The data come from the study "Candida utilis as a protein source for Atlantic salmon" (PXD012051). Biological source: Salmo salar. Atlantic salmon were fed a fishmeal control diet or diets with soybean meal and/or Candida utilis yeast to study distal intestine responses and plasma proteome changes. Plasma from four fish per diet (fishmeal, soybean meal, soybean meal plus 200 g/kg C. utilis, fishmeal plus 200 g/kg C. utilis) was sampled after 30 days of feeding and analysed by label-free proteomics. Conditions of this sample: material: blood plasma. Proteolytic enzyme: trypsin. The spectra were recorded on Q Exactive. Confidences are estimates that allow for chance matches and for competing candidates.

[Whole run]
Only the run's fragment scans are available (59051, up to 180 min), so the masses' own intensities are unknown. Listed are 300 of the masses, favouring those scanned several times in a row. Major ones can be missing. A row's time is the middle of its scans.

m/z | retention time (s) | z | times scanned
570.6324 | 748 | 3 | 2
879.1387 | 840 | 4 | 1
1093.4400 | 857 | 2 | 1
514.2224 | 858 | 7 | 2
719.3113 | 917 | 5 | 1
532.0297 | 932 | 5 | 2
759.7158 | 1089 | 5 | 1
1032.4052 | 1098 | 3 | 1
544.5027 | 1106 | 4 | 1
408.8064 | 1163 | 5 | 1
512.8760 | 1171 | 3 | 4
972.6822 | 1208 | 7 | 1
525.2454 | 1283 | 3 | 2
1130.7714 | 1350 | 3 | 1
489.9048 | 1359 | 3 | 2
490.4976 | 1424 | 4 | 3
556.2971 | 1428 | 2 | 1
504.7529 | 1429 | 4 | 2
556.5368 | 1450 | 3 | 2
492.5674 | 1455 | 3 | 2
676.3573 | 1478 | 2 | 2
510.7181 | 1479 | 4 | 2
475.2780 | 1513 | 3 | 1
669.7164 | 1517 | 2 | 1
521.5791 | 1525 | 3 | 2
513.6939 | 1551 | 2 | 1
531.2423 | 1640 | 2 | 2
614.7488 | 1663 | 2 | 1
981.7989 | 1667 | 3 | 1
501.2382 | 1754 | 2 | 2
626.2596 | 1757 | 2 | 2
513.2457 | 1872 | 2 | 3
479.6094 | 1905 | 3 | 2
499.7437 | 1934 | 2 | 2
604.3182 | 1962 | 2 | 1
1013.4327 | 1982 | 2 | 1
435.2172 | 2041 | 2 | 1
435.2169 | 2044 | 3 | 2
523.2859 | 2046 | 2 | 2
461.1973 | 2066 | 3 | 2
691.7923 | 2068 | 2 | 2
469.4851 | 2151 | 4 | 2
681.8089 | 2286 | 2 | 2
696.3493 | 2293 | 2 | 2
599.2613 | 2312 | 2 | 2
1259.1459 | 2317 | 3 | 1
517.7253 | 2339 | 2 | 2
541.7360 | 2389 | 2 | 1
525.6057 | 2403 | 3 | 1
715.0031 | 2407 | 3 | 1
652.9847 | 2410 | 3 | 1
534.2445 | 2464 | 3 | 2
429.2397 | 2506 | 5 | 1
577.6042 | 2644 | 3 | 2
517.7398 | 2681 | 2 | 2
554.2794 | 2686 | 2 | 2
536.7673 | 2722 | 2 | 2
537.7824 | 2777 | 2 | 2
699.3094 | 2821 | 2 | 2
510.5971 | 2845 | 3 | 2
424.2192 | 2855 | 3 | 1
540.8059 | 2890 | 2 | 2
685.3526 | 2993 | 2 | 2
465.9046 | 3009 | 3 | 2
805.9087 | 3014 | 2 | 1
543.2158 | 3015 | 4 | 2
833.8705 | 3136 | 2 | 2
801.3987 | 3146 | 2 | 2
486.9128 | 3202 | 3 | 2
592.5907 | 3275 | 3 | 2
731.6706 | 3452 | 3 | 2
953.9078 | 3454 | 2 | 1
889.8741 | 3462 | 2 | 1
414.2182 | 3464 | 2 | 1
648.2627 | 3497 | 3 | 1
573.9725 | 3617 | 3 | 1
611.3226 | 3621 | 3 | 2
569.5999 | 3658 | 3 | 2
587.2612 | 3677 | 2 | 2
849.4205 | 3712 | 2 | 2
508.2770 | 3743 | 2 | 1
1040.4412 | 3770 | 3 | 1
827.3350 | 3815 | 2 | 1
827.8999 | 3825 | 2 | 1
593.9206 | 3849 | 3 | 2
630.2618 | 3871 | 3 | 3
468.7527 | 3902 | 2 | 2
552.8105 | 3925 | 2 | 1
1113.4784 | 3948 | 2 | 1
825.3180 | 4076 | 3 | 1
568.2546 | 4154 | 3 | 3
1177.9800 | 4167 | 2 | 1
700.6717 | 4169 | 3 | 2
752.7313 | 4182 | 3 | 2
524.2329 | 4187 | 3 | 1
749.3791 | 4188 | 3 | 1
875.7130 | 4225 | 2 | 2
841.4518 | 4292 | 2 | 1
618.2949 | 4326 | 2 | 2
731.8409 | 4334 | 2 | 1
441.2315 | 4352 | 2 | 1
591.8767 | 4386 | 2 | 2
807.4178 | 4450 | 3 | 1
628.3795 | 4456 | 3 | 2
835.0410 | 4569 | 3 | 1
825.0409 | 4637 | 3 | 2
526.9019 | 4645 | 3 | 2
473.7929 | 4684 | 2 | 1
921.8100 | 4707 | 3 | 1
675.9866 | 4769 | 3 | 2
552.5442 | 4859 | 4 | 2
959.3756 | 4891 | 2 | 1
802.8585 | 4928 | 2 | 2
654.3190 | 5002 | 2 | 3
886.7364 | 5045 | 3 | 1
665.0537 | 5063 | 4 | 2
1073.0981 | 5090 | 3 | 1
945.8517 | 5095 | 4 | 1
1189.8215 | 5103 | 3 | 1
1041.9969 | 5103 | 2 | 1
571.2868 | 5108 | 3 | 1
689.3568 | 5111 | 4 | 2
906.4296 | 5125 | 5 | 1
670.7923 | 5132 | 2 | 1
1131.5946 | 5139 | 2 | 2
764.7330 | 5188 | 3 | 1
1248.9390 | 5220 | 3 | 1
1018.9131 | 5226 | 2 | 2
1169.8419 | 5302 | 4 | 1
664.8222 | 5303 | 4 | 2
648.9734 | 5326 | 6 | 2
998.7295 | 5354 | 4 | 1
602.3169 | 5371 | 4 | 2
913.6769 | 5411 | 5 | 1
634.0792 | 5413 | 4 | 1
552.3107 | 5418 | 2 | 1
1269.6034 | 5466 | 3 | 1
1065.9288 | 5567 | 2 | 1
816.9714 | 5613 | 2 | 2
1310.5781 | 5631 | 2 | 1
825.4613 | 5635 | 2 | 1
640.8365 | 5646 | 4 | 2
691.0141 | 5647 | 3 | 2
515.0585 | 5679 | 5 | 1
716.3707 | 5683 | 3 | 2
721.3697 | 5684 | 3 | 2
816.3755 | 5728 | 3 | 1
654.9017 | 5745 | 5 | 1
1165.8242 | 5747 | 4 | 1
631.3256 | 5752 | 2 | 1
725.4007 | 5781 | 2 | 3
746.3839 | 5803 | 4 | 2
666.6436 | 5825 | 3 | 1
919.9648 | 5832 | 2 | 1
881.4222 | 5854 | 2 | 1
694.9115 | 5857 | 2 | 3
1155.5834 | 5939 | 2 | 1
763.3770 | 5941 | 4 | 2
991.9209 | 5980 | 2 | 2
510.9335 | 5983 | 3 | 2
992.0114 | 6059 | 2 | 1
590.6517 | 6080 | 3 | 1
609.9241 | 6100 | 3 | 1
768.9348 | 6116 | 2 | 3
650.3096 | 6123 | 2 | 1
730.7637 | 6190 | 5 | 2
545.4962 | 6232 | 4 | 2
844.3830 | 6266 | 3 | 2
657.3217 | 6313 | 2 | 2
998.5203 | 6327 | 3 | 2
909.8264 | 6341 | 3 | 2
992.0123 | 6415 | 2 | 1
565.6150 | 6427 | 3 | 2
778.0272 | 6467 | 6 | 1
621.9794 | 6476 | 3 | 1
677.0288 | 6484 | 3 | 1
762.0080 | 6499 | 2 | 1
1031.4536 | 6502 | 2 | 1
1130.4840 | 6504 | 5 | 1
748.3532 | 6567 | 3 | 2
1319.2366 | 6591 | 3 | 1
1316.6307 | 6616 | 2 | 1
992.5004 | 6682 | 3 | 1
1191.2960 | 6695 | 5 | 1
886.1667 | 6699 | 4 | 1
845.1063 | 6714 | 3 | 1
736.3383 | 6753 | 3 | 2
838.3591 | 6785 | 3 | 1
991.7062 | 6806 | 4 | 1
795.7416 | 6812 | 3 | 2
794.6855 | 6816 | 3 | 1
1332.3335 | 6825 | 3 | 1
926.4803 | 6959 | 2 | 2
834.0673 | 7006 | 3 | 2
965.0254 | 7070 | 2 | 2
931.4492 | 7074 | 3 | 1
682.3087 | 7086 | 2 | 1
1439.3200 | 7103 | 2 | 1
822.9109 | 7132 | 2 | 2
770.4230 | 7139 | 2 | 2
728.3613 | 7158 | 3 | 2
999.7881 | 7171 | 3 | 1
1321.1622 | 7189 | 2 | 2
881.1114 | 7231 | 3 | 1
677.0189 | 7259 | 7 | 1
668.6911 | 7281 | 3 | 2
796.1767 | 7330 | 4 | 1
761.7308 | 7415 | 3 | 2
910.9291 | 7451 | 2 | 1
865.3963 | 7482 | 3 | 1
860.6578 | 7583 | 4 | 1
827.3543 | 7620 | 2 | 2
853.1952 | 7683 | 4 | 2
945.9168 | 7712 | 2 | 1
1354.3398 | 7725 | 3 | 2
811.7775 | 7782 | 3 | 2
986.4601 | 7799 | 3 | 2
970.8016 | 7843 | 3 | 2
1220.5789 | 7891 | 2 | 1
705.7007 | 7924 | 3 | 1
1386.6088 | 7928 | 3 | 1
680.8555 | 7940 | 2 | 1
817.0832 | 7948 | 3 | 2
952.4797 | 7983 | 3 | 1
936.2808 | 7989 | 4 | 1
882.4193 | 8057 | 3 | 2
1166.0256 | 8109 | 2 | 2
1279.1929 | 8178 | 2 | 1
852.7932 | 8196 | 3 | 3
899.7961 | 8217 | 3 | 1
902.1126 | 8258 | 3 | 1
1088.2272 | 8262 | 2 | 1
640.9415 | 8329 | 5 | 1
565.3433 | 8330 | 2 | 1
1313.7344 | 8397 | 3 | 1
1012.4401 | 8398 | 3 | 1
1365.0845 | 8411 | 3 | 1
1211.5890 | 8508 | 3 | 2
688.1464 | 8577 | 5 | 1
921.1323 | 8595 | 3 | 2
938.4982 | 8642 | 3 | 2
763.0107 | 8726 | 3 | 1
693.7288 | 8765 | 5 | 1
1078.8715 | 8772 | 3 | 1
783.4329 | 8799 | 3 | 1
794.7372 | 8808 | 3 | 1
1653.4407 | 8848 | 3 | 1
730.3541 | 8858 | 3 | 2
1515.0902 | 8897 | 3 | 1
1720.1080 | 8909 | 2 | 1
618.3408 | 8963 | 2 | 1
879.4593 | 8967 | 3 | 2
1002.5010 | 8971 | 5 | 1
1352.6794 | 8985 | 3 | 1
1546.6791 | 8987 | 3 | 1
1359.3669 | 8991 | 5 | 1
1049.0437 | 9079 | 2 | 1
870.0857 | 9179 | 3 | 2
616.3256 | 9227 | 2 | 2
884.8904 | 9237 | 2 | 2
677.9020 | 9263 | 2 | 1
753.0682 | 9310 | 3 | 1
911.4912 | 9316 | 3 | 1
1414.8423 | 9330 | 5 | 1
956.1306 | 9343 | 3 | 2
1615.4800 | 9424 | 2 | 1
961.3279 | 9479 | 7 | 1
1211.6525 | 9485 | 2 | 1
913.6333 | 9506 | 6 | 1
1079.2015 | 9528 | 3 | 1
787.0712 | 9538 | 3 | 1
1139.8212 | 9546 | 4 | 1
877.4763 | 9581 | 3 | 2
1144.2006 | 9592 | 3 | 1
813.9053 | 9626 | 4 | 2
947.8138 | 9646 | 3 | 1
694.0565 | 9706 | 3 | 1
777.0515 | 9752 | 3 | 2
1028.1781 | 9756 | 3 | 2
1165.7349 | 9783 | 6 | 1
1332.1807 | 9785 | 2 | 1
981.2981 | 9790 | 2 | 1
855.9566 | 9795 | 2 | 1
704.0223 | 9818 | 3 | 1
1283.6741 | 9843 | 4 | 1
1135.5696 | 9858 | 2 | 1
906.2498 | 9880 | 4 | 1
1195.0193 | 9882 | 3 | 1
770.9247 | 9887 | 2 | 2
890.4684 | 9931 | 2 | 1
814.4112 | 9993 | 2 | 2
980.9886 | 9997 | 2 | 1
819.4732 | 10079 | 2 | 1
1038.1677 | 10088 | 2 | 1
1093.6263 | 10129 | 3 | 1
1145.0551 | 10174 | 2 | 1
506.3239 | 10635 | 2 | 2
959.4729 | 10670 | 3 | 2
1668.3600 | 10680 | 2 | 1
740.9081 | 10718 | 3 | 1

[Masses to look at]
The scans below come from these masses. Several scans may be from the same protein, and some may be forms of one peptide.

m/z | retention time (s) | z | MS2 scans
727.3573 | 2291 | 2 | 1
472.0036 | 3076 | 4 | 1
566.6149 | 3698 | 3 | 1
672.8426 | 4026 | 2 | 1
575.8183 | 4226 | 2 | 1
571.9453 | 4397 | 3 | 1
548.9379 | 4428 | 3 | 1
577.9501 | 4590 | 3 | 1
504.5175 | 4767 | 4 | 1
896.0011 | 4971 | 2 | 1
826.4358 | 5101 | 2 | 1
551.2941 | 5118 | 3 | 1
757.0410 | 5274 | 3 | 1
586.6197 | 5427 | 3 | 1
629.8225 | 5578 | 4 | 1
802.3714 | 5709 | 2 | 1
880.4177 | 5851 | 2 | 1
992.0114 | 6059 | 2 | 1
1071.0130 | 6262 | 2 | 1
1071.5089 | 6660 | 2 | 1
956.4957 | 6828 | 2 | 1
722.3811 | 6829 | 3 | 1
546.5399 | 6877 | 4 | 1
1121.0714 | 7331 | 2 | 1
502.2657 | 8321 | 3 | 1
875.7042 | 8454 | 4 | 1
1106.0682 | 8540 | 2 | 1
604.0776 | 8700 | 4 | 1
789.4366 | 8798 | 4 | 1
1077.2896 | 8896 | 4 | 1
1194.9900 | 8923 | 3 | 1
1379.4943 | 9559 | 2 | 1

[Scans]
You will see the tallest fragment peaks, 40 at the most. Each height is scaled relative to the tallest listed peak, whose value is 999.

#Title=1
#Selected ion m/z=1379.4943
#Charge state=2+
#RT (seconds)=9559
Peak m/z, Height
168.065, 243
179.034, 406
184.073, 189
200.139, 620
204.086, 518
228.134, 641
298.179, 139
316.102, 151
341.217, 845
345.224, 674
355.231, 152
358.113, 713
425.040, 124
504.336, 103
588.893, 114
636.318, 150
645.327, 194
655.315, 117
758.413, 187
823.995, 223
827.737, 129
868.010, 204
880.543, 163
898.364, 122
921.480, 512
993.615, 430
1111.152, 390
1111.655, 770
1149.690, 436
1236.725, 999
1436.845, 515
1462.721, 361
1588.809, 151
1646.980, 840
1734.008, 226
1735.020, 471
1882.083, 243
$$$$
Marked peaks: none made
Plausible peptides: unassigned

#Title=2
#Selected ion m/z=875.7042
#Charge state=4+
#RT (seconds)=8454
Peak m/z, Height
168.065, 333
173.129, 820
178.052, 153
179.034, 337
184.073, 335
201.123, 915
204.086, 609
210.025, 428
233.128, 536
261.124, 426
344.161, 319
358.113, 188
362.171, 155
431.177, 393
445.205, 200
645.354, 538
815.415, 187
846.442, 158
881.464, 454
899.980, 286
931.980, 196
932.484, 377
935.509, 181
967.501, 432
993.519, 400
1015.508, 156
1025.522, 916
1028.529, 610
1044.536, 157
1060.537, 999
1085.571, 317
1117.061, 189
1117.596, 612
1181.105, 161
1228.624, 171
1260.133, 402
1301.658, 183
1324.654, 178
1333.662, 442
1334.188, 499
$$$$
Marked peaks:
- 645.354: y5
- 881.464: y15++
- 931.980: y16++ +T
- 967.501: y17++ +A
- 1060.537: y19++ +AD
- 1117.061: y20++ +L
- 1181.105: y21++ +Q
- 1260.133: y23++ +GT
- 1333.662: y24++ +F
- 201.123: b2 +SL
- 899.980: y16-CH4SO++
- 1028.529: y19-CH4SO++
- 1324.654: y24-H2O++
- 815.415: b8-H2O
- 173.129: a2
- 344.161: internal PYT-H2O
- 362.171: internal PYT
- 932.484: y16++ iso1
Plausible peptides:
1. SLAPYTTVFGTQLADATATVRAEVM[Oxidation]KDVEELR selected as M+1 (confidence 90%)

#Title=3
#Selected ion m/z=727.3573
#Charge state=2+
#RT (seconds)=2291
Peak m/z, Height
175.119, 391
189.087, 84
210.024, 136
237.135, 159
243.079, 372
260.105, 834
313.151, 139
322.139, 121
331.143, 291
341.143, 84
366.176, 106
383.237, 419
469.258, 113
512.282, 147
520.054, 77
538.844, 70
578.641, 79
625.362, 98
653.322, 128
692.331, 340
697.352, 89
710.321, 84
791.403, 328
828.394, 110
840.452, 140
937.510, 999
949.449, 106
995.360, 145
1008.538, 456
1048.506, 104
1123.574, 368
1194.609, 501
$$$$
Marked peaks:
- 383.237: y3 +HVK
- 512.282: y4 +E
- 625.362: y5 +L
- 840.452: y7 +SQ
- 937.510: y8 +P
- 469.258: y8++
- 1008.538: y9 +A
- 1123.574: y10 +D
- 1194.609: y11 +A
- 260.105: b2 +MQ
- 331.143: b3 +A
- 653.322: y12-NH3++
- 243.079: b2-NH3
- 237.135: internal HV
- 313.151: internal PSQ
- 366.176: internal EHV
- 692.331: internal PSQLEH
Plausible peptides:
1. MQADAPSQLEHVK (confidence 99%)

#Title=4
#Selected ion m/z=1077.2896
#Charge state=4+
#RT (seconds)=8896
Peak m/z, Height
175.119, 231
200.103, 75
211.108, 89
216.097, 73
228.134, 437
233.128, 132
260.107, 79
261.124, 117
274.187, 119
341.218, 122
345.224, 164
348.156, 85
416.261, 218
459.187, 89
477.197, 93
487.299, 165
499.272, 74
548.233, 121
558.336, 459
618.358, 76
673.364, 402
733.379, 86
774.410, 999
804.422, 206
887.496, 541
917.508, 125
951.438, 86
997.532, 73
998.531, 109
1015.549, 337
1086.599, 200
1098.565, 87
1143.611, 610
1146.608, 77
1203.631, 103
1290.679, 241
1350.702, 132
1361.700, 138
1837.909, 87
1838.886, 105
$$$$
Marked peaks:
- 175.119: y1 +R
- 274.187: y2 +V
- 618.358: y6
- 733.379: y7 +D
- 804.422: y8 +A
- 917.508: y9 +L
- 1146.608: y11 +TQ
- 1203.631: y12 +G
- 1350.702: y13 +F
- 260.107: b2 +MQ
Plausible peptides:
1. MQLSQSLDNLQQFADSTSKSLAPYTTVFGTQLADATATVR selected as M+1 (confidence 80%)
2. MQLSQSLDN[Deamidated]LQQFADSTSKSLAPYTTVFGTQLADATATVR (confidence 5%)
The 1 Da shift has two readings: isotope or deamidation.

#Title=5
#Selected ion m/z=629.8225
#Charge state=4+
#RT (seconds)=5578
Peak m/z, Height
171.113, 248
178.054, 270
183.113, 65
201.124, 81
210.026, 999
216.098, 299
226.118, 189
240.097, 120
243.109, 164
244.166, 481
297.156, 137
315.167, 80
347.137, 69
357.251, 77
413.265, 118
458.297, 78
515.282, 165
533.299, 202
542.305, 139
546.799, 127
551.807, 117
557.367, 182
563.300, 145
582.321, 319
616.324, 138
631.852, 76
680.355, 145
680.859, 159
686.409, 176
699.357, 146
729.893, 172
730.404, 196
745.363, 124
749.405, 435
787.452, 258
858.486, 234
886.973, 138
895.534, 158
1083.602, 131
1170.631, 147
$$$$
Marked peaks:
- 244.166: y2 +PK
- 357.251: y3 +L
- 458.297: y4 +T
- 557.367: y5 +V
- 686.409: y6 +E
- 787.452: y7 +T
- 858.486: y8 +A
- 1083.602: y10 +PQ
- 542.305: y10++
- 1170.631: y11 +S
- 171.113: b2 +AV
- 616.324: b6
- 745.363: b7 +E
- 533.299: y10-H2O++
- 297.156: internal PQA
- 315.167: internal VSQ
- 347.137: internal SQM
Plausible peptides:
1. AVSQMVEQMNQVSPQATEVTLPK selected as M+1 (confidence 95%)

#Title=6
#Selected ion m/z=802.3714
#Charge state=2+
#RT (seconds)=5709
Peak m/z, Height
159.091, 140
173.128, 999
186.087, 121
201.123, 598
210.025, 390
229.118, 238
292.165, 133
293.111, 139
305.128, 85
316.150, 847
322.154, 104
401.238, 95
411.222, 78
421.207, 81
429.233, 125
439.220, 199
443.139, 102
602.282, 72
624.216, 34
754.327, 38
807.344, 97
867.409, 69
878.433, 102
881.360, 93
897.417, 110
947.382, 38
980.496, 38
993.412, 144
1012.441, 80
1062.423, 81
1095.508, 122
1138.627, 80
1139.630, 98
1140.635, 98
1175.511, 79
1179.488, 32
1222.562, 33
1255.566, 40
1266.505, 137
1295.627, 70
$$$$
Marked peaks:
- 439.220: y3 +KEY
- 602.282: y4 +Y
- 1062.423: y8
- 1175.511: y9 +L
- 201.123: b2 +SI
- 316.150: b3 +D
- 429.233: b4 +L
- 293.111: y2-H2O
- 421.207: y3-H2O
- 411.222: b4-H2O
- 173.128: a2
- 401.238: a4
- 229.118: internal ID
- 292.165: internal YK
Plausible peptides:
1. SIDLLDDTEYKEY (confidence 99%)

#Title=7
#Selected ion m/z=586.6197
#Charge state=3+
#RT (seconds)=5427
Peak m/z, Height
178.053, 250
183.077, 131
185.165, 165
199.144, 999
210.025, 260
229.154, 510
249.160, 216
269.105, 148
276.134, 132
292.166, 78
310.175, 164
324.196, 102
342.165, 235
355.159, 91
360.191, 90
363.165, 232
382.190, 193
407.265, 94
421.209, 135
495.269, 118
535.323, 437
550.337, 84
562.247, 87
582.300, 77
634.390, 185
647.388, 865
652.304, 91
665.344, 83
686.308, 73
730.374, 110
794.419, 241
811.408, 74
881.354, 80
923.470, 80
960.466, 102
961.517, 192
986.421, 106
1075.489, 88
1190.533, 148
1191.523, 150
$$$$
Marked peaks:
- 310.175: y2 +YK
- 730.374: y5 +YKE
- 960.466: y7 +TE
- 1075.489: y8 +D
- 652.304: y10++ +LD
- 342.165: b3 +[Delta:H(2)C(2)]-SID
- 292.166: y2-H2O
- 421.209: y3-H2O
- 665.344: b6-H2O
- 199.144: a2
Plausible peptides:
1. [Delta:H(2)C(2)]-SIDLLDDTEYKEYK (confidence 85%)

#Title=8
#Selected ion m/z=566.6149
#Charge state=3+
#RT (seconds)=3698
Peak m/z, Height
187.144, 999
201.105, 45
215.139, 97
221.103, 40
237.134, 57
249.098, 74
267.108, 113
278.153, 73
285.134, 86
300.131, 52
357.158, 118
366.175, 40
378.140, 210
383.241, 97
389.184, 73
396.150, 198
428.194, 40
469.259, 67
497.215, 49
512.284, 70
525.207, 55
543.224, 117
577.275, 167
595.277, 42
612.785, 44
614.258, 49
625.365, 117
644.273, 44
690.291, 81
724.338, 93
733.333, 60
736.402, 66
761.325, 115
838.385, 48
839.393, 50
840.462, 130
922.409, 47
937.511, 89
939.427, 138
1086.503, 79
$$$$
Relative to scan 3, the neutral mass is about 244.12 Da heavier. The peaks in common include scan 3's y3, y4, y5, y7, y8 and y8++.
Marked peaks:
- 383.241: y3 +HVK
- 512.284: y4 +E
- 625.365: y5 +L
- 840.462: y7 +SQ
- 937.511: y8 +P
- 469.259: y8++
- 690.291: b6
- 761.325: b7 +A
- 736.402: y6-NH3
- 733.333: a7
Plausible peptides:
1. FPMQADAPSQLEHVK (confidence 90%)

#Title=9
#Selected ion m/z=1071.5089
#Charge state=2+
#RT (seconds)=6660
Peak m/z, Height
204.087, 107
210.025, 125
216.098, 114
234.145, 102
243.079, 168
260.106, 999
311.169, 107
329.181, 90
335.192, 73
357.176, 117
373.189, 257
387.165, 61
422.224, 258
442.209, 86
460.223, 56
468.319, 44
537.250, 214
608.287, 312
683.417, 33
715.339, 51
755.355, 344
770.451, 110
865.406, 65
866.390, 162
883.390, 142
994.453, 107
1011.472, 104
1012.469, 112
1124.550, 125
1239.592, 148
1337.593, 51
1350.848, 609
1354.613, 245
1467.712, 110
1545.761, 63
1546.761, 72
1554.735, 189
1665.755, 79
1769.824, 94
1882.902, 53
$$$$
Marked peaks:
- 234.145: y2 +SK
- 335.192: y3 +T
- 422.224: y4 +S
- 537.250: y5 +D
- 608.287: y6 +A
- 755.355: y7 +F
- 1011.472: y9 +QQ
- 1124.550: y10 +L
- 1239.592: y11 +N[Deamidated]
- 1354.613: y12 +D
- 1554.735: y14 +SL
- 1769.824: y16 +SQ
- 1882.902: y17 +L
- 260.106: b2 +MQ
- 373.189: b3 +L
- 460.223: b4 +S
- 865.406: y8-H2O
- 866.390: y8-NH3
- 994.453: y9-NH3
- 1337.593: y12-NH3
- 1665.755: y15-NH3
- 243.079: b2-NH3
- 442.209: b4-H2O
- 216.098: internal SQ
- 311.169: internal QLS-H2O
- 329.181: internal QLS
- 357.176: internal N[Deamidated]LQ
- 1012.469: y9 iso1
Plausible peptides:
1. MQLSQSLDN[Deamidated]LQQFADSTSK (confidence 98%)

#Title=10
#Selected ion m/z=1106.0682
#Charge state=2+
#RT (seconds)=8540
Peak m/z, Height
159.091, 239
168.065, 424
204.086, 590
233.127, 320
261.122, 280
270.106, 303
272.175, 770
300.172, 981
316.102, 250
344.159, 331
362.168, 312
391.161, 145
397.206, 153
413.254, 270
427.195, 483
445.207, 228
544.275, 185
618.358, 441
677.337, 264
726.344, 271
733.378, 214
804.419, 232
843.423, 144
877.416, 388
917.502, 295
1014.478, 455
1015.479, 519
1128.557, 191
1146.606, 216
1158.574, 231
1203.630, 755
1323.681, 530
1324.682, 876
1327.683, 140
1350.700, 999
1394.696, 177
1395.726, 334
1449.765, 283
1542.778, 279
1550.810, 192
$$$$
Marked peaks:
- 618.358: y6
- 733.378: y7 +D
- 804.419: y8 +A
- 917.502: y9 +L
- 1146.606: y11 +TQ
- 1203.630: y12 +G
- 1350.700: y13 +F
- 1449.765: y14 +V
- 1550.810: y15 +T
- 397.206: b4
- 843.423: b8-H2O
- 344.159: internal PYT-H2O
- 362.168: internal PYT
Plausible peptides:
1. [Formyl]-SLAPYTTVFGTQLADATATVR (confidence 65%)
2. S[Formyl]LAPYTTVFGTQLADATATVR (confidence 20%)
Too few site-determining ions to place the modification firmly.

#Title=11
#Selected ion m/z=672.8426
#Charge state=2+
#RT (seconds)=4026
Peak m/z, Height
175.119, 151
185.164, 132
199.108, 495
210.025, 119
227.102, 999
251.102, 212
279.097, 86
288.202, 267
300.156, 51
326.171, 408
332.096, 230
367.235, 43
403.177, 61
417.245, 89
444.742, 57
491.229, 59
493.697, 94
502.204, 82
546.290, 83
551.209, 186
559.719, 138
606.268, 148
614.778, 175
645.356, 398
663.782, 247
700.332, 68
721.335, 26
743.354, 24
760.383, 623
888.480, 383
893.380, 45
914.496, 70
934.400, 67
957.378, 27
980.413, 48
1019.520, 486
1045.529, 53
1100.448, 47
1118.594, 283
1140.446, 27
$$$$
Marked peaks:
- 175.119: y1 +R
- 288.202: y2 +L
- 417.245: y3 +E
- 546.290: y4 +E
- 645.356: y5 +V
- 760.383: y6 +D
- 888.480: y7 +K
- 444.742: y7++
- 1019.520: y8 +M
- 1118.594: y9 +V
- 227.102: b2 +[Delta:H(2)C(2)]-AE
- 326.171: b3 +V
- 700.332: b6 +MKD
- 743.354: y6-NH3
- 199.108: a2
Plausible peptides:
1. [Delta:H(2)C(2)]-AEVMKDVEELR (confidence 90%)

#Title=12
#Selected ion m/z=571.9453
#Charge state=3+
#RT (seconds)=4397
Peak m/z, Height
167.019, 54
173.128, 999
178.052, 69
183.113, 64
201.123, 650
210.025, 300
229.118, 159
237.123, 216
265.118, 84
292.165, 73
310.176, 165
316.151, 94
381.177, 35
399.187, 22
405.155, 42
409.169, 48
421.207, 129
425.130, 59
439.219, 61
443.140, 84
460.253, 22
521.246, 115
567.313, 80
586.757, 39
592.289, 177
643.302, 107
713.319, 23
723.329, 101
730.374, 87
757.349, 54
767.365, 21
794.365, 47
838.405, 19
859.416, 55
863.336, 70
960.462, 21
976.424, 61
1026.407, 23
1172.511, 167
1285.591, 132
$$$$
Marked peaks:
- 310.176: y2 +YK
- 439.219: y3 +E
- 567.313: y4 +K
- 730.374: y5 +Y
- 859.416: y6 +E
- 960.462: y7 +T
- 1172.511: y9 +D[Dehydrated]D
- 586.757: y9++
- 1285.591: y10 +L
- 643.302: y10++
- 757.349: y12++ +DL
- 201.123: b2 +SI
- 316.151: b3 +D
- 292.165: y2-H2O
- 421.207: y3-H2O
- 183.113: b2-H2O
- 173.128: a2
- 229.118: internal ID
- 443.140: internal D[Dehydrated]DTE
Plausible peptides:
1. SIDLLD[Dehydrated]DTEYKEYK (confidence 45%)
2. SIDLLDD[Dehydrated]TEYKEYK (confidence 40%)
Too few site-determining ions to place the modification firmly.

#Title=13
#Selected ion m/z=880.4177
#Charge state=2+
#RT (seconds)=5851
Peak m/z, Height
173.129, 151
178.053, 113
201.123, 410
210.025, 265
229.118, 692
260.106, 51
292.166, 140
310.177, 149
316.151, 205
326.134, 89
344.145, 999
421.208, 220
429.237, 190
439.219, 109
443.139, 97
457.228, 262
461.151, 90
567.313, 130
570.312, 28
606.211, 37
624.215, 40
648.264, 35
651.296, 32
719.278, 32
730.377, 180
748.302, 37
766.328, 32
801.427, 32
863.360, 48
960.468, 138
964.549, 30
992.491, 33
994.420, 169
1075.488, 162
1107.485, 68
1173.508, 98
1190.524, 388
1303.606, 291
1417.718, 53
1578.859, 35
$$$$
Relative to scan 7, the neutral mass is about 1.98 Da heavier. The peaks in common include scan 7's y2, y5, y7 and y8. Moved by the same mass: scan 7's b3 to 344.145.
Marked peaks:
- 310.177: y2 +YK
- 439.219: y3 +E
- 567.313: y4 +K
- 730.377: y5 +Y
- 960.468: y7 +TE
- 1075.488: y8 +D
- 1190.524: y9 +D
- 1303.606: y10 +L
- 229.118: b2 +[Formyl]-SI
- 344.145: b3 +D
- 457.228: b4 +L
- 570.312: b5 +L
- 292.166: y2-H2O
- 421.208: y3-H2O
- 326.134: b3-H2O
- 201.123: a2
- 316.151: a3
- 429.237: a4
- 461.151: internal DDTE
Plausible peptides:
1. [Formyl]-SIDLLDDTEYKEYK (confidence 55%)
2. S[Formyl]IDLLDDTEYKEYK (confidence 25%)
Too few site-determining ions to place the modification firmly.

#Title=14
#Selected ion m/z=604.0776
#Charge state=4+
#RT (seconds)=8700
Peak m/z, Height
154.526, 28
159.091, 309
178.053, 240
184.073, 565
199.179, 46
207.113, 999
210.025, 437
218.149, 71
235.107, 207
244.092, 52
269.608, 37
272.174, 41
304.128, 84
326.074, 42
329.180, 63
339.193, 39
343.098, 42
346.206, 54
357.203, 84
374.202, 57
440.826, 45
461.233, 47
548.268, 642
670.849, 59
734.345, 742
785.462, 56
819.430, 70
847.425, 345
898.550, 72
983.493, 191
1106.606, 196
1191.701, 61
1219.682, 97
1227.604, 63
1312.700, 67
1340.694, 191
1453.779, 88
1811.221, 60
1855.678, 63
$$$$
Marked peaks:
- 218.149: y2 +AK
- 346.206: y3 +Q
- 461.233: y4 +D
- 548.268: y5 +S
- 734.345: y6 +W
- 847.425: y7 +L
- 235.107: b2 +SF
- 983.493: b9
- 1227.604: b11 +PF
- 1340.694: b12 +L
- 670.849: b12++
- 1453.779: b13 +I
- 329.180: y3-NH3
- 304.128: b3-H2O
- 207.113: a2
- 1312.700: a12
- 244.092: internal DQ
- 159.091: Imm-W
Plausible peptides:
1. SFSSFSALRPFLIILWSDQAK (confidence 99%)

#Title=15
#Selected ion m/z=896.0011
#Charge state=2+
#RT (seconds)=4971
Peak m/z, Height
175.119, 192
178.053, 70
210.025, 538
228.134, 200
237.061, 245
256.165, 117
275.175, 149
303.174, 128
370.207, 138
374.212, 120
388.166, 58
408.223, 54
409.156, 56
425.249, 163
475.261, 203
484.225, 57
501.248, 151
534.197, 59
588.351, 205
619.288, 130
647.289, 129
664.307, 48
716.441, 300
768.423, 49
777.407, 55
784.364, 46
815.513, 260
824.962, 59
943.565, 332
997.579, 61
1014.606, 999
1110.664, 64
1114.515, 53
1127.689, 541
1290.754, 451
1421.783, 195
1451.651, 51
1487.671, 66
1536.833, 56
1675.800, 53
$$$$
Marked peaks:
- 175.119: y1 +R
- 303.174: y2 +Q
- 374.212: y3 +A
- 475.261: y4 +T
- 588.351: y5 +L
- 716.441: y6 +K
- 815.513: y7 +V
- 943.565: y8 +Q
- 1014.606: y9 +A
- 1127.689: y10 +I
- 1290.754: y11 +Y
- 1421.783: y12 +M
- 768.423: y13++ +N
- 824.962: y14++ +L
- 256.165: b3 +AAL
- 370.207: b4 +N
- 501.248: b5 +M
- 664.307: b6 +Y
- 777.407: b7 +I
- 997.579: y9-NH3
- 1110.664: y10-NH3
- 484.225: b5-NH3
- 647.289: b6-NH3
- 228.134: internal LN
- 409.156: internal NMY
Plausible peptides:
1. AALNMYIAQVKLTAQR (confidence 99%)

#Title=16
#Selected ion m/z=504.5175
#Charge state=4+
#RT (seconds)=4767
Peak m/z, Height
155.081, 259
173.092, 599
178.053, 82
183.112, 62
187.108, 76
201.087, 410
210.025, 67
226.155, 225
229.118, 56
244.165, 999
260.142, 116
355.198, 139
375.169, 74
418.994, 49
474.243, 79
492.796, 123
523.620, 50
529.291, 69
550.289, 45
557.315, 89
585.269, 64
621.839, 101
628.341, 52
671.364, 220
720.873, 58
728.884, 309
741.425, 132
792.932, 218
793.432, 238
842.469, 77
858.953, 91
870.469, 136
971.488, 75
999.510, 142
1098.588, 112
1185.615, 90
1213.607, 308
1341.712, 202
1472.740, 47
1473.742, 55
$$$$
Marked peaks:
- 244.165: y2 +PK
- 187.108: y3++ +E
- 492.796: y8++
- 557.315: y9++ +E
- 621.839: y10++ +E
- 671.364: y11++ +V
- 728.884: y12++ +D
- 792.932: y13++ +K
- 201.087: b2 +AE
- 226.155: y2-H2O
- 355.198: y3-H2O
- 173.092: a2
- 229.118: internal EV
- 260.142: internal MK
- 375.169: internal MKD
- 793.432: y13++ iso1
Plausible peptides:
1. AEVMKDVEELRTQLEPK (confidence 99%)

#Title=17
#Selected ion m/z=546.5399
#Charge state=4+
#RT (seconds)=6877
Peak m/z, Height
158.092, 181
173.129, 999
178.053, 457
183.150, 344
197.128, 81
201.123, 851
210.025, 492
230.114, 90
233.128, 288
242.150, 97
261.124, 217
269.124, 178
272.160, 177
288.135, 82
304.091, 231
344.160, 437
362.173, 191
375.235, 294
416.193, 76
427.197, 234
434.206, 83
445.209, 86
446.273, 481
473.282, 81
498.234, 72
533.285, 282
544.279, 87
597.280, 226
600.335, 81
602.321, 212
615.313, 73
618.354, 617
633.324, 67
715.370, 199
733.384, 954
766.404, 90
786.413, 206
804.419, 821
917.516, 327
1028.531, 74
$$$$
Marked peaks:
- 375.235: y3 +TVR
- 446.273: y4 +A
- 618.354: y6 +AT
- 733.384: y7 +D
- 804.419: y8 +A
- 602.321: y12++
- 201.123: b2 +SL
- 272.160: b3 +A
- 633.324: b6 +PYT
- 158.092: y1-NH3
- 715.370: y7-H2O
- 786.413: y8-H2O
- 1028.531: y10-NH3
- 615.313: b6-H2O
- 173.129: a2
- 230.114: internal TQ
- 233.128: internal PY-CO
- 242.150: internal QL
- 261.124: internal PY
- 344.160: internal PYT-H2O
- 362.173: internal PYT
- 434.206: internal FGTQ
Plausible peptides:
1. SLAPYTTVFGTQLADATATVR (confidence 99%)

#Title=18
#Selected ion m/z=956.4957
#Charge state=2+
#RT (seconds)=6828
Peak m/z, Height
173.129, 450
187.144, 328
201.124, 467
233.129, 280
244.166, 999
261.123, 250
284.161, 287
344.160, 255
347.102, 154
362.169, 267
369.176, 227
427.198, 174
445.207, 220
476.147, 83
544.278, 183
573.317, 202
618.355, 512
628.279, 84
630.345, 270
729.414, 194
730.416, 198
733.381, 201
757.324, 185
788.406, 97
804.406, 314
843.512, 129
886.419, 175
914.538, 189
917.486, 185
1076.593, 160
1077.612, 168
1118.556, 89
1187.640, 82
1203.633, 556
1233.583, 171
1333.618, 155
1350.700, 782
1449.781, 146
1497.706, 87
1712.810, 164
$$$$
Compared with scan 17, this peptide measures about 271.15 Da lighter. Shared peaks include scan 17's y6 and y7. Shifted by that mass: scan 17's b6 to 362.169 (b3 here).
Marked peaks:
- 618.355: y6
- 733.381: y7 +D
- 1203.633: y12
- 1350.700: y13 +F
- 1449.781: y14 +V
- 261.123: b2 +PY
- 362.169: b3 +T
- 344.160: b3-H2O
- 445.207: b4-H2O
- 544.278: b5-H2O
- 233.129: a2
Plausible peptides:
1. PYTTVFGTQLADATATVR (confidence 90%)

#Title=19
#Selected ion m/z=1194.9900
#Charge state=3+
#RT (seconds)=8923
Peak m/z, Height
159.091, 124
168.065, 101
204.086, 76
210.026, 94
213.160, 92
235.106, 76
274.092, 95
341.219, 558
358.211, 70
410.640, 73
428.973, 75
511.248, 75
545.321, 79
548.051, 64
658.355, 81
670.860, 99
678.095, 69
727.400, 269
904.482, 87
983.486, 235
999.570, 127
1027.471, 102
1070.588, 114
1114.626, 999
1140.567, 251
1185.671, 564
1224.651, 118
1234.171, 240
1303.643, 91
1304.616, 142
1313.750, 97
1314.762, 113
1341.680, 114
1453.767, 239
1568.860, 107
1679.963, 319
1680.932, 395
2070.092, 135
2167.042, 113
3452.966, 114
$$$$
Marked peaks:
- 658.355: y6
- 904.482: y8 +FV
- 1114.626: y10 +PL
- 1185.671: y11 +A
- 1313.750: y12 +K
- 235.106: b2 +SF
- 983.486: b9
- 670.860: b12++ +PFL
- 1453.767: b13 +I
- 727.400: b13++
- 1679.963: b15 +IL
- 999.570: y9-H2O
- 1224.651: b22-H2O++
- 358.211: internal PFL
- 159.091: Imm-W
- 1314.762: y12 iso1
Plausible peptides:
1. SFSSFSALRPFLIILWSDQAKAPLFVGRVTEP selected as M+3 (confidence 75%)
2. SFSSFSALRPFLIILWSDQ[Deamidated]AKAPLFVGRVTEP selected as M+2 (confidence 15%)
The 1 Da shift has two readings: isotope or deamidation.

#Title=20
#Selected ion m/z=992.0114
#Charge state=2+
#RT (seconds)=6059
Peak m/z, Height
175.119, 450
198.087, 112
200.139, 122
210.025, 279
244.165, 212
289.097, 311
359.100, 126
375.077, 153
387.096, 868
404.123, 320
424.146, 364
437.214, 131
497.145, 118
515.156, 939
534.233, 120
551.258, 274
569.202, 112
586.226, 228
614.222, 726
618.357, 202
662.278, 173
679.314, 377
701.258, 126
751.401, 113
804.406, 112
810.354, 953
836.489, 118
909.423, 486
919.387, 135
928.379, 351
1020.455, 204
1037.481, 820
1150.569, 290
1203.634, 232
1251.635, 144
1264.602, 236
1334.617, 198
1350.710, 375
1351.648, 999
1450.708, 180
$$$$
Compared with scan 18, the neutral mass is about 71.03 Da heavier. Recurring here: scan 18's y6, y12 and y13.
Marked peaks:
- 175.119: y1 +R
- 618.357: y6
- 1203.634: y12
- 1350.710: y13 +F
Plausible peptides:
1. APYTTVFGTQLADATATVR (confidence 80%)

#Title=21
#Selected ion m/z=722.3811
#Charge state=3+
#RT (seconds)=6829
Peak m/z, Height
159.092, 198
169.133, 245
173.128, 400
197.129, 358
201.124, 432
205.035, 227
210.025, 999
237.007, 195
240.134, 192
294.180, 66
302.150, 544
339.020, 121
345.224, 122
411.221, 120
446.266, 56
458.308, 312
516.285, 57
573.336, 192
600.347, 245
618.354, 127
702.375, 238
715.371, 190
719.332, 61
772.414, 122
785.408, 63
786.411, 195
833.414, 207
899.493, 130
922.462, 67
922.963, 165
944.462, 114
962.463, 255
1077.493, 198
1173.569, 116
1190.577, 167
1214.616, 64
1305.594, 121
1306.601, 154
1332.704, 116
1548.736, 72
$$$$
Marked peaks:
- 446.266: y4
- 618.354: y6 +AT
- 715.371: y7 +D[Dehydrated]
- 786.411: y8 +A
- 899.493: y9 +L
- 1332.704: y13
- 201.124: b2 +SL
- 600.347: y6-H2O
- 173.128: a2
Plausible peptides:
1. SLAPYTTVFGTQLAD[Dehydrated]ATATVR (confidence 30%)
2. SLAPYTTVFGTQLADAT[Dehydrated]ATVR (confidence 5%)
Too few site-determining ions to place the modification firmly.

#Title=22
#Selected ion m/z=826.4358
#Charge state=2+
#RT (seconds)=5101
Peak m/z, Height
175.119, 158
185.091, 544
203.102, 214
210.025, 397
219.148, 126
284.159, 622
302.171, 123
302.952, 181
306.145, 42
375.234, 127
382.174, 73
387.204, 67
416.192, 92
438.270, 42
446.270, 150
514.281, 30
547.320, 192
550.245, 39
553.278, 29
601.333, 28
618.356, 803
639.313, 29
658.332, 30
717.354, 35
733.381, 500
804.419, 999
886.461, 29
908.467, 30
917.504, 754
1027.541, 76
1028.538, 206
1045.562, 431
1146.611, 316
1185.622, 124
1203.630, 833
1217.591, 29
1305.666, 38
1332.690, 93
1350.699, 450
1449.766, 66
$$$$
Compared with scan 18, the neutral mass is about 260.12 Da lighter. The peaks in common include that scan's y6, y7, y12, y13 and y14.
Marked peaks:
- 175.119: y1 +R
- 375.234: y3 +TV
- 446.270: y4 +A
- 547.320: y5 +T
- 618.356: y6 +A
- 733.381: y7 +D
- 804.419: y8 +A
- 917.504: y9 +L
- 1045.562: y10 +Q
- 1146.611: y11 +T
- 1203.630: y12 +G
- 1350.699: y13 +F
- 1449.766: y14 +V
- 203.102: b2 +TT
- 302.171: b3 +V
- 601.333: y6-NH3
- 1028.538: y10-NH3
- 514.281: y10-H2O++
- 1185.622: y12-H2O
- 1332.690: y13-H2O
- 185.091: b2-H2O
- 284.159: b3-H2O
- 717.354: b7-H2O
- 306.145: internal FGT
Plausible peptides:
1. TTVFGTQLADATATVR (confidence 99%)

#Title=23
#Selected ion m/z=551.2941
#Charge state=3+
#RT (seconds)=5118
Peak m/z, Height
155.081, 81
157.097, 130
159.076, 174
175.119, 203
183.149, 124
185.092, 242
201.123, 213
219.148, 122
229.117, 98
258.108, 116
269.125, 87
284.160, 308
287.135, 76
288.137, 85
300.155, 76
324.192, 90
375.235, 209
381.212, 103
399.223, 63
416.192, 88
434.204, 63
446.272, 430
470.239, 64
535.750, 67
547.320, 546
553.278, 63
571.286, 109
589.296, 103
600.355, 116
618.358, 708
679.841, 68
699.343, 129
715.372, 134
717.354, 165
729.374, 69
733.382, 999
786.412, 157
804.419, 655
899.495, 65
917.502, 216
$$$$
The same neutral mass as scan 22, in a different charge state and at about the same time. The peaks in common include scan 22's y1, y3, y4, y5, y6, y7, y8 and y9.
Marked peaks:
- 175.119: y1 +R
- 375.235: y3 +TV
- 446.272: y4 +A
- 547.320: y5 +T
- 618.358: y6 +A
- 733.382: y7 +D
- 804.419: y8 +A
- 917.502: y9 +L
- 715.372: y7-H2O
- 786.412: y8-H2O
- 899.495: y9-H2O
- 185.092: b2-H2O
- 284.160: b3-H2O
- 589.296: b6-H2O
- 717.354: b7-H2O
- 159.076: internal GT
- 201.123: internal TV
- 258.108: internal ADA
- 269.125: internal GTQ-H2O
- 287.135: internal GTQ
- 300.155: internal LAD
- 434.204: internal FGTQ
Plausible peptides:
1. TTVFGTQLADATATVR (confidence 99%)

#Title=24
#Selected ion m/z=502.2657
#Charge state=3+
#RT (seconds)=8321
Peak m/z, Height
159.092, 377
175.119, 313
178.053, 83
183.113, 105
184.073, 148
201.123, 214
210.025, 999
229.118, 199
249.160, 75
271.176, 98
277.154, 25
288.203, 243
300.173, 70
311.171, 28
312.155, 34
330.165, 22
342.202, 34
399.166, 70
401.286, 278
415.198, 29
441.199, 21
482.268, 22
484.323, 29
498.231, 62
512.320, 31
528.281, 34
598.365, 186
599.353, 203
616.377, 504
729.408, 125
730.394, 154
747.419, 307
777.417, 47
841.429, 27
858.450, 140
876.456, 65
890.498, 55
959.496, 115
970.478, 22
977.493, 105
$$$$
Marked peaks:
- 175.119: y1 +R
- 288.203: y2 +L
- 401.286: y3 +L
- 616.377: y5 +NT
- 747.419: y6 +M
- 876.456: y7 +E
- 229.118: b2 +LD
- 342.202: b3 +I
- 528.281: b4 +W
- 271.176: y2-NH3
- 484.323: y4-H2O
- 598.365: y5-H2O
- 599.353: y5-NH3
- 729.408: y6-H2O
- 730.394: y6-NH3
- 858.450: y7-H2O
- 959.496: y8-H2O
- 201.123: a2
- 300.173: internal IW
- 415.198: internal DIW
- 159.092: Imm-W
Plausible peptides:
1. LDIWTEMNTLLR (confidence 99%)

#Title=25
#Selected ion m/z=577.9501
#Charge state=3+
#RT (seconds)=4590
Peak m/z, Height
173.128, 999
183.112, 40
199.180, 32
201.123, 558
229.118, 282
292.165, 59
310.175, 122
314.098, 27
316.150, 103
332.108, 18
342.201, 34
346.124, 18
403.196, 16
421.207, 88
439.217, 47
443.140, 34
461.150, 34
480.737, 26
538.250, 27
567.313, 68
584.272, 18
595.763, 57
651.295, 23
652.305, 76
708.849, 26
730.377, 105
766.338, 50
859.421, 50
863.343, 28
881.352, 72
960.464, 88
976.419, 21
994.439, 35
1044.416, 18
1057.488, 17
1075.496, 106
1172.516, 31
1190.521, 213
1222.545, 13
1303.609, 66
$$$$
Against scan 7, the neutral mass is about 26.01 Da lighter. Recurring here: scan 7's y2, y5, y7, y8 and y10++. Moved by the same mass: scan 7's b3 to 316.150.
Marked peaks:
- 310.175: y2 +YK
- 439.217: y3 +E
- 567.313: y4 +K
- 730.377: y5 +Y
- 859.421: y6 +E
- 960.464: y7 +T
- 480.737: y7++
- 1075.496: y8 +D
- 538.250: y8++
- 1190.521: y9 +D
- 595.763: y9++
- 1303.609: y10 +L
- 652.305: y10++
- 708.849: y11++ +L
- 201.123: b2 +SI
- 316.150: b3 +D
- 292.165: y2-H2O
- 421.207: y3-H2O
- 1057.488: y8-H2O
- 1172.516: y9-H2O
- 183.112: b2-H2O
- 173.128: a2
- 229.118: internal ID
- 314.098: internal DDT-H2O
- 332.108: internal DDT
- 342.201: internal IDL
- 346.124: internal DTE
- 461.150: internal DDTE
- 584.272: internal YKEY
Plausible peptides:
1. SIDLLDDTEYKEYK (confidence 99%)

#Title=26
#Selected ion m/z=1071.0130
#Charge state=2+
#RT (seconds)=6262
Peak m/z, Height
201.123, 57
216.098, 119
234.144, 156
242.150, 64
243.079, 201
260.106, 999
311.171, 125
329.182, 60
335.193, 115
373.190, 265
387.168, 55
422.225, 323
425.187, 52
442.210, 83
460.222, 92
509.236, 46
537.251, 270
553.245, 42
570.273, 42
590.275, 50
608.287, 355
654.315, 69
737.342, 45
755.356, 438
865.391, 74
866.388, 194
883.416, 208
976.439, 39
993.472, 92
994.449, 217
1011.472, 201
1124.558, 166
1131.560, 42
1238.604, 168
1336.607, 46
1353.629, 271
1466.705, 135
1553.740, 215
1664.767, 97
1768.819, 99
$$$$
Against scan 9, the neutral mass is about 0.99 Da lighter. Shared peaks include scan 9's y2, y3, y4, y5, y6, y7, y9 and y10. Moved by the same mass: that scan's y11 to 1238.604, y12 to 1353.629, y14 to 1553.740, y16 to 1768.819.
Marked peaks:
- 234.144: y2 +SK
- 335.193: y3 +T
- 422.225: y4 +S
- 537.251: y5 +D
- 608.287: y6 +A
- 755.356: y7 +F
- 883.416: y8 +Q
- 1011.472: y9 +Q
- 1124.558: y10 +L
- 1238.604: y11 +N
- 1353.629: y12 +D
- 1466.705: y13 +L
- 1553.740: y14 +S
- 1768.819: y16 +SQ
- 260.106: b2 +MQ
- 373.190: b3 +L
- 460.222: b4 +S
- 590.275: y6-H2O
- 737.342: y7-H2O
- 866.388: y8-NH3
- 994.449: y9-NH3
- 1336.607: y12-NH3
- 1664.767: y15-NH3
- 243.079: b2-NH3
- 442.210: b4-H2O
- 570.273: b5-H2O
- 201.123: internal LS
- 216.098: internal SQ
- 242.150: internal QL
- 311.171: internal QLS-H2O
- 329.182: internal QLS
Plausible peptides:
1. MQLSQSLDNLQQFADSTSK (confidence 99%)

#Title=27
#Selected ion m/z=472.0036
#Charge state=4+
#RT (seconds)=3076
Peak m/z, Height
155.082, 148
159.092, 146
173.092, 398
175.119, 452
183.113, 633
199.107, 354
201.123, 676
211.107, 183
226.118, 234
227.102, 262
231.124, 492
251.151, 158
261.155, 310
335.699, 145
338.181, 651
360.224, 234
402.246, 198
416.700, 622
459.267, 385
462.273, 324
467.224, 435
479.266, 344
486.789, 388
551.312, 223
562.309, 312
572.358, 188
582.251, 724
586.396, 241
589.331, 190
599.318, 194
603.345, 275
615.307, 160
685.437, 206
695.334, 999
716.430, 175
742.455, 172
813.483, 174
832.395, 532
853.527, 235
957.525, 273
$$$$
Marked peaks:
- 175.119: y1 +R
- 338.181: y2 +Y
- 467.224: y3 +E
- 582.251: y4 +D
- 695.334: y5 +I
- 832.395: y6 +H
- 416.700: y6++
- 562.309: y13+++
- 599.318: b5
- 173.092: a2
Plausible peptides:
1. AELREVLNKHIDEYR (confidence 99%)

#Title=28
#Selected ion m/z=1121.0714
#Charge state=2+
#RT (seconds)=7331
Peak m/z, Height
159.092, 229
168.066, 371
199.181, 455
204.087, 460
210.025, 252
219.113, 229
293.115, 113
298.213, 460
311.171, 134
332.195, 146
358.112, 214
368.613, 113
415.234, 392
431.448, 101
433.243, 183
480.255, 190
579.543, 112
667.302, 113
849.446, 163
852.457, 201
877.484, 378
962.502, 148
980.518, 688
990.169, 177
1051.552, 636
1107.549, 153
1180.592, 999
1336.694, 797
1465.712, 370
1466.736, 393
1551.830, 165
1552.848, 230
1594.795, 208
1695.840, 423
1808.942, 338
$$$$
Marked peaks:
- 480.255: y4
- 852.457: y8
- 980.518: y10 +GA
- 1051.552: y11 +A
- 1180.592: y12 +E
- 1336.694: y14 +GV
- 1465.712: y15 +E
- 1594.795: y16 +E
- 1695.840: y17 +T
- 219.113: b2 +AF
- 332.195: b3 +L
- 433.243: b4 +T
- 415.234: b4-H2O
Plausible peptides:
1. AFLTLTEEGVEAGAATSLAFSR (confidence 99%)

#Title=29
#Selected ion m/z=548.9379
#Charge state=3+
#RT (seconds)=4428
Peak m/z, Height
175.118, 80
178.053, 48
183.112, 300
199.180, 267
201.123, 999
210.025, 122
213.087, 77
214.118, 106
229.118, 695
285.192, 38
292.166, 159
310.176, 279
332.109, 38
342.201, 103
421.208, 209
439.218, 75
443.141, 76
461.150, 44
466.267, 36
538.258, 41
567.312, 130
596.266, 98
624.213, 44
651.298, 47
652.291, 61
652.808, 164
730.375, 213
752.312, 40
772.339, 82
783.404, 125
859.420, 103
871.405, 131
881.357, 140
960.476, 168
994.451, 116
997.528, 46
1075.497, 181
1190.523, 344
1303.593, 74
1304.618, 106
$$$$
Against scan 25, the neutral mass is about 87.04 Da lighter. The peaks in common include that scan's y4, y5, y6, y7, y8, y8++, y9 and y10. Moved by the same mass: that scan's b3 to 229.118 (b2 here).
Marked peaks:
- 310.176: y2 +YK
- 439.218: y3 +E
- 567.312: y4 +K
- 730.375: y5 +Y
- 859.420: y6 +E
- 960.476: y7 +T
- 1075.497: y8 +D
- 538.258: y8++
- 1190.523: y9 +D
- 1303.593: y10 +L
- 229.118: b2 +ID
- 342.201: b3 +L
- 292.166: y2-H2O
- 421.208: y3-H2O
- 201.123: a2
- 332.109: internal DDT
- 461.150: internal DDTE
Plausible peptides:
1. IDLLDDTEYKEYK (confidence 99%)

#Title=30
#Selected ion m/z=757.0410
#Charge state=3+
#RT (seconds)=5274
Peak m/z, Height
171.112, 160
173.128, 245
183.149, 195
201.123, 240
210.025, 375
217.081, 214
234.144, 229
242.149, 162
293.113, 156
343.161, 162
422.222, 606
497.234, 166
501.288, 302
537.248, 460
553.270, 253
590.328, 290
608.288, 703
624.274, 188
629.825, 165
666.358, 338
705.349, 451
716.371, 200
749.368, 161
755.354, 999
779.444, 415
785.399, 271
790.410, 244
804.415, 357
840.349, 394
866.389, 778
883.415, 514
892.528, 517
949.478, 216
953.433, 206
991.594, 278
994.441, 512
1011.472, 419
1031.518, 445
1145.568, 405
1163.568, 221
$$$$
Compared with scan 26, this peptide measures about 128.09 Da heavier. Shared peaks include that scan's y2, y4, y5, y6, y7, y8 and y9. Shifted by that mass: scan 26's b3 to 501.288 (b4 here).
Marked peaks:
- 234.144: y2 +SK
- 422.222: y4 +ST
- 537.248: y5 +D
- 608.288: y6 +A
- 755.354: y7 +F
- 883.415: y8 +Q
- 1011.472: y9 +Q
- 501.288: b4
- 716.371: b6 +SQ
- 1031.518: b9 +SLD
- 1145.568: b10 +N
- 629.825: b11++ +L
- 866.389: y8-NH3
- 994.441: y9-NH3
- 497.234: y9-H2O++
- 785.399: b7-H2O
- 749.368: b13-NH3++
- 173.128: internal LS-CO
- 201.123: internal LS
- 242.149: internal QL
- 343.161: internal LDN
Plausible peptides:
1. KMQLSQSLDNLQQFADSTSK (confidence 99%)

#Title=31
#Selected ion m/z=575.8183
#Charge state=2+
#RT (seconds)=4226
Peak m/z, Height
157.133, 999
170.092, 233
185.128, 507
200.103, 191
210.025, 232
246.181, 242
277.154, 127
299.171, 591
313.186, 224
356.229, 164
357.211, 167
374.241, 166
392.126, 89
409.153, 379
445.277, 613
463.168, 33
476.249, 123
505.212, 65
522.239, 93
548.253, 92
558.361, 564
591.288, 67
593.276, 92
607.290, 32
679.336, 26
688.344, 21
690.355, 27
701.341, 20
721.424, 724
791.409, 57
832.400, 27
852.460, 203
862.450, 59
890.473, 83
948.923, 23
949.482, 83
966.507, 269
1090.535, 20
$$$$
Marked peaks:
- 246.181: y2 +VK
- 374.241: y3 +Q
- 445.277: y4 +A
- 558.361: y5 +I
- 721.424: y6 +Y
- 852.460: y7 +M
- 966.507: y8 +N
- 185.128: b2 +AL
- 299.171: b3 +N
- 593.276: b5 +MY
- 356.229: y3-H2O
- 357.211: y3-NH3
- 949.482: y8-NH3
- 688.344: b6-H2O
- 157.133: a2
- 200.103: internal AQ
- 277.154: internal YI
- 313.186: internal IAQ
- 409.153: internal NMY
- 476.249: internal YIAQ
- 522.239: internal LNMY
Plausible peptides:
1. ALNMYIAQVK (confidence 99%)

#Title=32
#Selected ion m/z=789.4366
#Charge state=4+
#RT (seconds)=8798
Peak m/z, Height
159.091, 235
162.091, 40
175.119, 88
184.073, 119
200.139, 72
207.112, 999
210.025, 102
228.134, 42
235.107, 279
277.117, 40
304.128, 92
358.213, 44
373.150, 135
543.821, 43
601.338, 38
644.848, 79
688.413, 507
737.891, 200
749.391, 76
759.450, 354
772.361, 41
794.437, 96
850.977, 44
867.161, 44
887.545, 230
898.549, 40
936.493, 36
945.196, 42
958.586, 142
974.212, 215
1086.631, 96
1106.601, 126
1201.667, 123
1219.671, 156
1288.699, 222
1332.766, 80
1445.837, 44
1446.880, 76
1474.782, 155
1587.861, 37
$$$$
Marked peaks:
- 175.119: y1 +R
- 688.413: y6
- 759.450: y7 +A
- 887.545: y8 +K
- 958.586: y9 +A
- 1086.631: y10 +Q
- 543.821: y10++
- 1201.667: y11 +D
- 601.338: y11++
- 1288.699: y12 +S
- 644.848: y12++
- 1474.782: y13 +W
- 737.891: y13++
- 1587.861: y14 +L
- 794.437: y14++
- 850.977: y15++ +I
- 235.107: b2 +SF
- 304.128: b3-H2O
- 207.112: a2
- 200.139: internal AK
- 358.213: internal PFL
- 159.091: Imm-W
Plausible peptides:
1. SFSSFSALRPFLIILWSDQAKAPLFVGR selected as M+1 (confidence 90%)

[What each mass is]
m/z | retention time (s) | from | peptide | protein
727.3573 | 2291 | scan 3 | MQADAPSQLEHVK | Apolipoprotein A-I isoform X1 (A0A1S3NQ06)
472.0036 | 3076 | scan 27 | AELREVLNKHIDEYR | Apolipoprotein A-I isoform X1 (A0A1S3NQ06)
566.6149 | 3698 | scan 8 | FPMQADAPSQLEHVK | Apolipoprotein A-I isoform X1 (A0A1S3NQ06)
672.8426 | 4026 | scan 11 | [Delta:H(2)C(2)]-AEVMKDVEELR | Apolipoprotein A-I isoform X1 (A0A1S3NQ06)
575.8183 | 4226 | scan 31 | ALNMYIAQVK | Apolipoprotein A-I isoform X1 (A0A1S3NQ06)
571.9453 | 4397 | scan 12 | SIDLLD[Dehydrated]DTEYKEYK (site uncertain) | Apolipoprotein A-I isoform X1 (A0A1S3NQ06)
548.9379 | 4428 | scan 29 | IDLLDDTEYKEYK | Apolipoprotein A-I isoform X1 (A0A1S3NQ06)
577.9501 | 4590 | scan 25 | SIDLLDDTEYKEYK | Apolipoprotein A-I isoform X1 (A0A1S3NQ06)
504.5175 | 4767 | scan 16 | AEVMKDVEELRTQLEPK | Apolipoprotein A-I isoform X1 (A0A1S3NQ06)
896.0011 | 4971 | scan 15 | AALNMYIAQVKLTAQR | Apolipoprotein A-I isoform X1 (A0A1S3NQ06)
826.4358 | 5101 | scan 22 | TTVFGTQLADATATVR | Apolipoprotein A-I isoform X1 (A0A1S3NQ06)
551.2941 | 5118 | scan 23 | TTVFGTQLADATATVR | Apolipoprotein A-I isoform X1 (A0A1S3NQ06)
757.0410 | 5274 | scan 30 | KMQLSQSLDNLQQFADSTSK | Apolipoprotein A-I isoform X1 (A0A1S3NQ06)
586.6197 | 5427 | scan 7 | [Delta:H(2)C(2)]-SIDLLDDTEYKEYK | Apolipoprotein A-I isoform X1 (A0A1S3NQ06)
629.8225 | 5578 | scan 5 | AVSQMVEQMNQVSPQATEVTLPK selected as M+1 | Plasma protease C1 inhibitor isoform X1 (A0ABM3F5N5)
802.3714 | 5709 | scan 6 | SIDLLDDTEYKEY | Apolipoprotein A-I isoform X1 (A0A1S3NQ06)
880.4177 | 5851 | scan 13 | [Formyl]-SIDLLDDTEYKEYK (site uncertain) | Apolipoprotein A-I isoform X1 (A0A1S3NQ06)
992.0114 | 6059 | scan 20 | APYTTVFGTQLADATATVR (uncertain) | Apolipoprotein A-I isoform X1 (A0A1S3NQ06), if the peptide is right
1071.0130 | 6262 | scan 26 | MQLSQSLDNLQQFADSTSK | Apolipoprotein A-I isoform X1 (A0A1S3NQ06)
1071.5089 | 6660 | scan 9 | MQLSQSLDN[Deamidated]LQQFADSTSK | Apolipoprotein A-I isoform X1 (A0A1S3NQ06)
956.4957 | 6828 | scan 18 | PYTTVFGTQLADATATVR | Apolipoprotein A-I isoform X1 (A0A1S3NQ06)
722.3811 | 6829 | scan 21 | SLAPYTTVFGTQLAD[Dehydrated]ATATVR (only a guess) | Apolipoprotein A-I isoform X1 (A0A1S3NQ06), if the peptide is right
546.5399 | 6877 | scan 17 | SLAPYTTVFGTQLADATATVR | Apolipoprotein A-I isoform X1 (A0A1S3NQ06)
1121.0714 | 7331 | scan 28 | AFLTLTEEGVEAGAATSLAFSR | Plasma protease C1 inhibitor isoform X1 (A0ABM3F5N5)
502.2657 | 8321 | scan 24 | LDIWTEMNTLLR | Plasma protease C1 inhibitor isoform X1 (A0ABM3F5N5)
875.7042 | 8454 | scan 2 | SLAPYTTVFGTQLADATATVRAEVM[Oxidation]KDVEELR selected as M+1 | Apolipoprotein A-I isoform X1 (A0A1S3NQ06)
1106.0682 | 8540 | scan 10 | [Formyl]-SLAPYTTVFGTQLADATATVR (uncertain) | Apolipoprotein A-I isoform X1 (A0A1S3NQ06), if the peptide is right
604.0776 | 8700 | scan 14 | SFSSFSALRPFLIILWSDQAK | Plasma protease C1 inhibitor isoform X1 (A0ABM3F5N5)
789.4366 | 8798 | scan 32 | SFSSFSALRPFLIILWSDQAKAPLFVGR selected as M+1 | Plasma protease C1 inhibitor isoform X1 (A0ABM3F5N5)
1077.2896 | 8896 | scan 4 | MQLSQSLDNLQQFADSTSKSLAPYTTVFGTQLADATATVR selected as M+1 (uncertain) | Apolipoprotein A-I isoform X1 (A0A1S3NQ06)
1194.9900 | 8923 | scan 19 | SFSSFSALRPFLIILWSDQAKAPLFVGRVTEP selected as M+3 (uncertain) | Plasma protease C1 inhibitor isoform X1 (A0ABM3F5N5)
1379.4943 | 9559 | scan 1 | unknown | -

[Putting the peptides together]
- Scans 2, 3, 4, 6, 7, 8, 9, 11, 12, 13, 15, 16, 17, 18, 22, 23, 25, 26, 27, 29, 30 and 31: 17 peptides of Apolipoprotein A-I isoform X1 (LOC100136573, A0A1S3NQ06). These scans cover residues 19-120 and 122-136 of its 262 residues. Scans 10, 20 and 21 may belong here too.
- Scans 5, 14, 19, 24, 28 and 32: 6 peptides of Plasma protease C1 inhibitor isoform X1 (LOC106609962, A0ABM3F5N5). These scans cover residues 492-514, 517-528 and 559-612 of its 612 residues.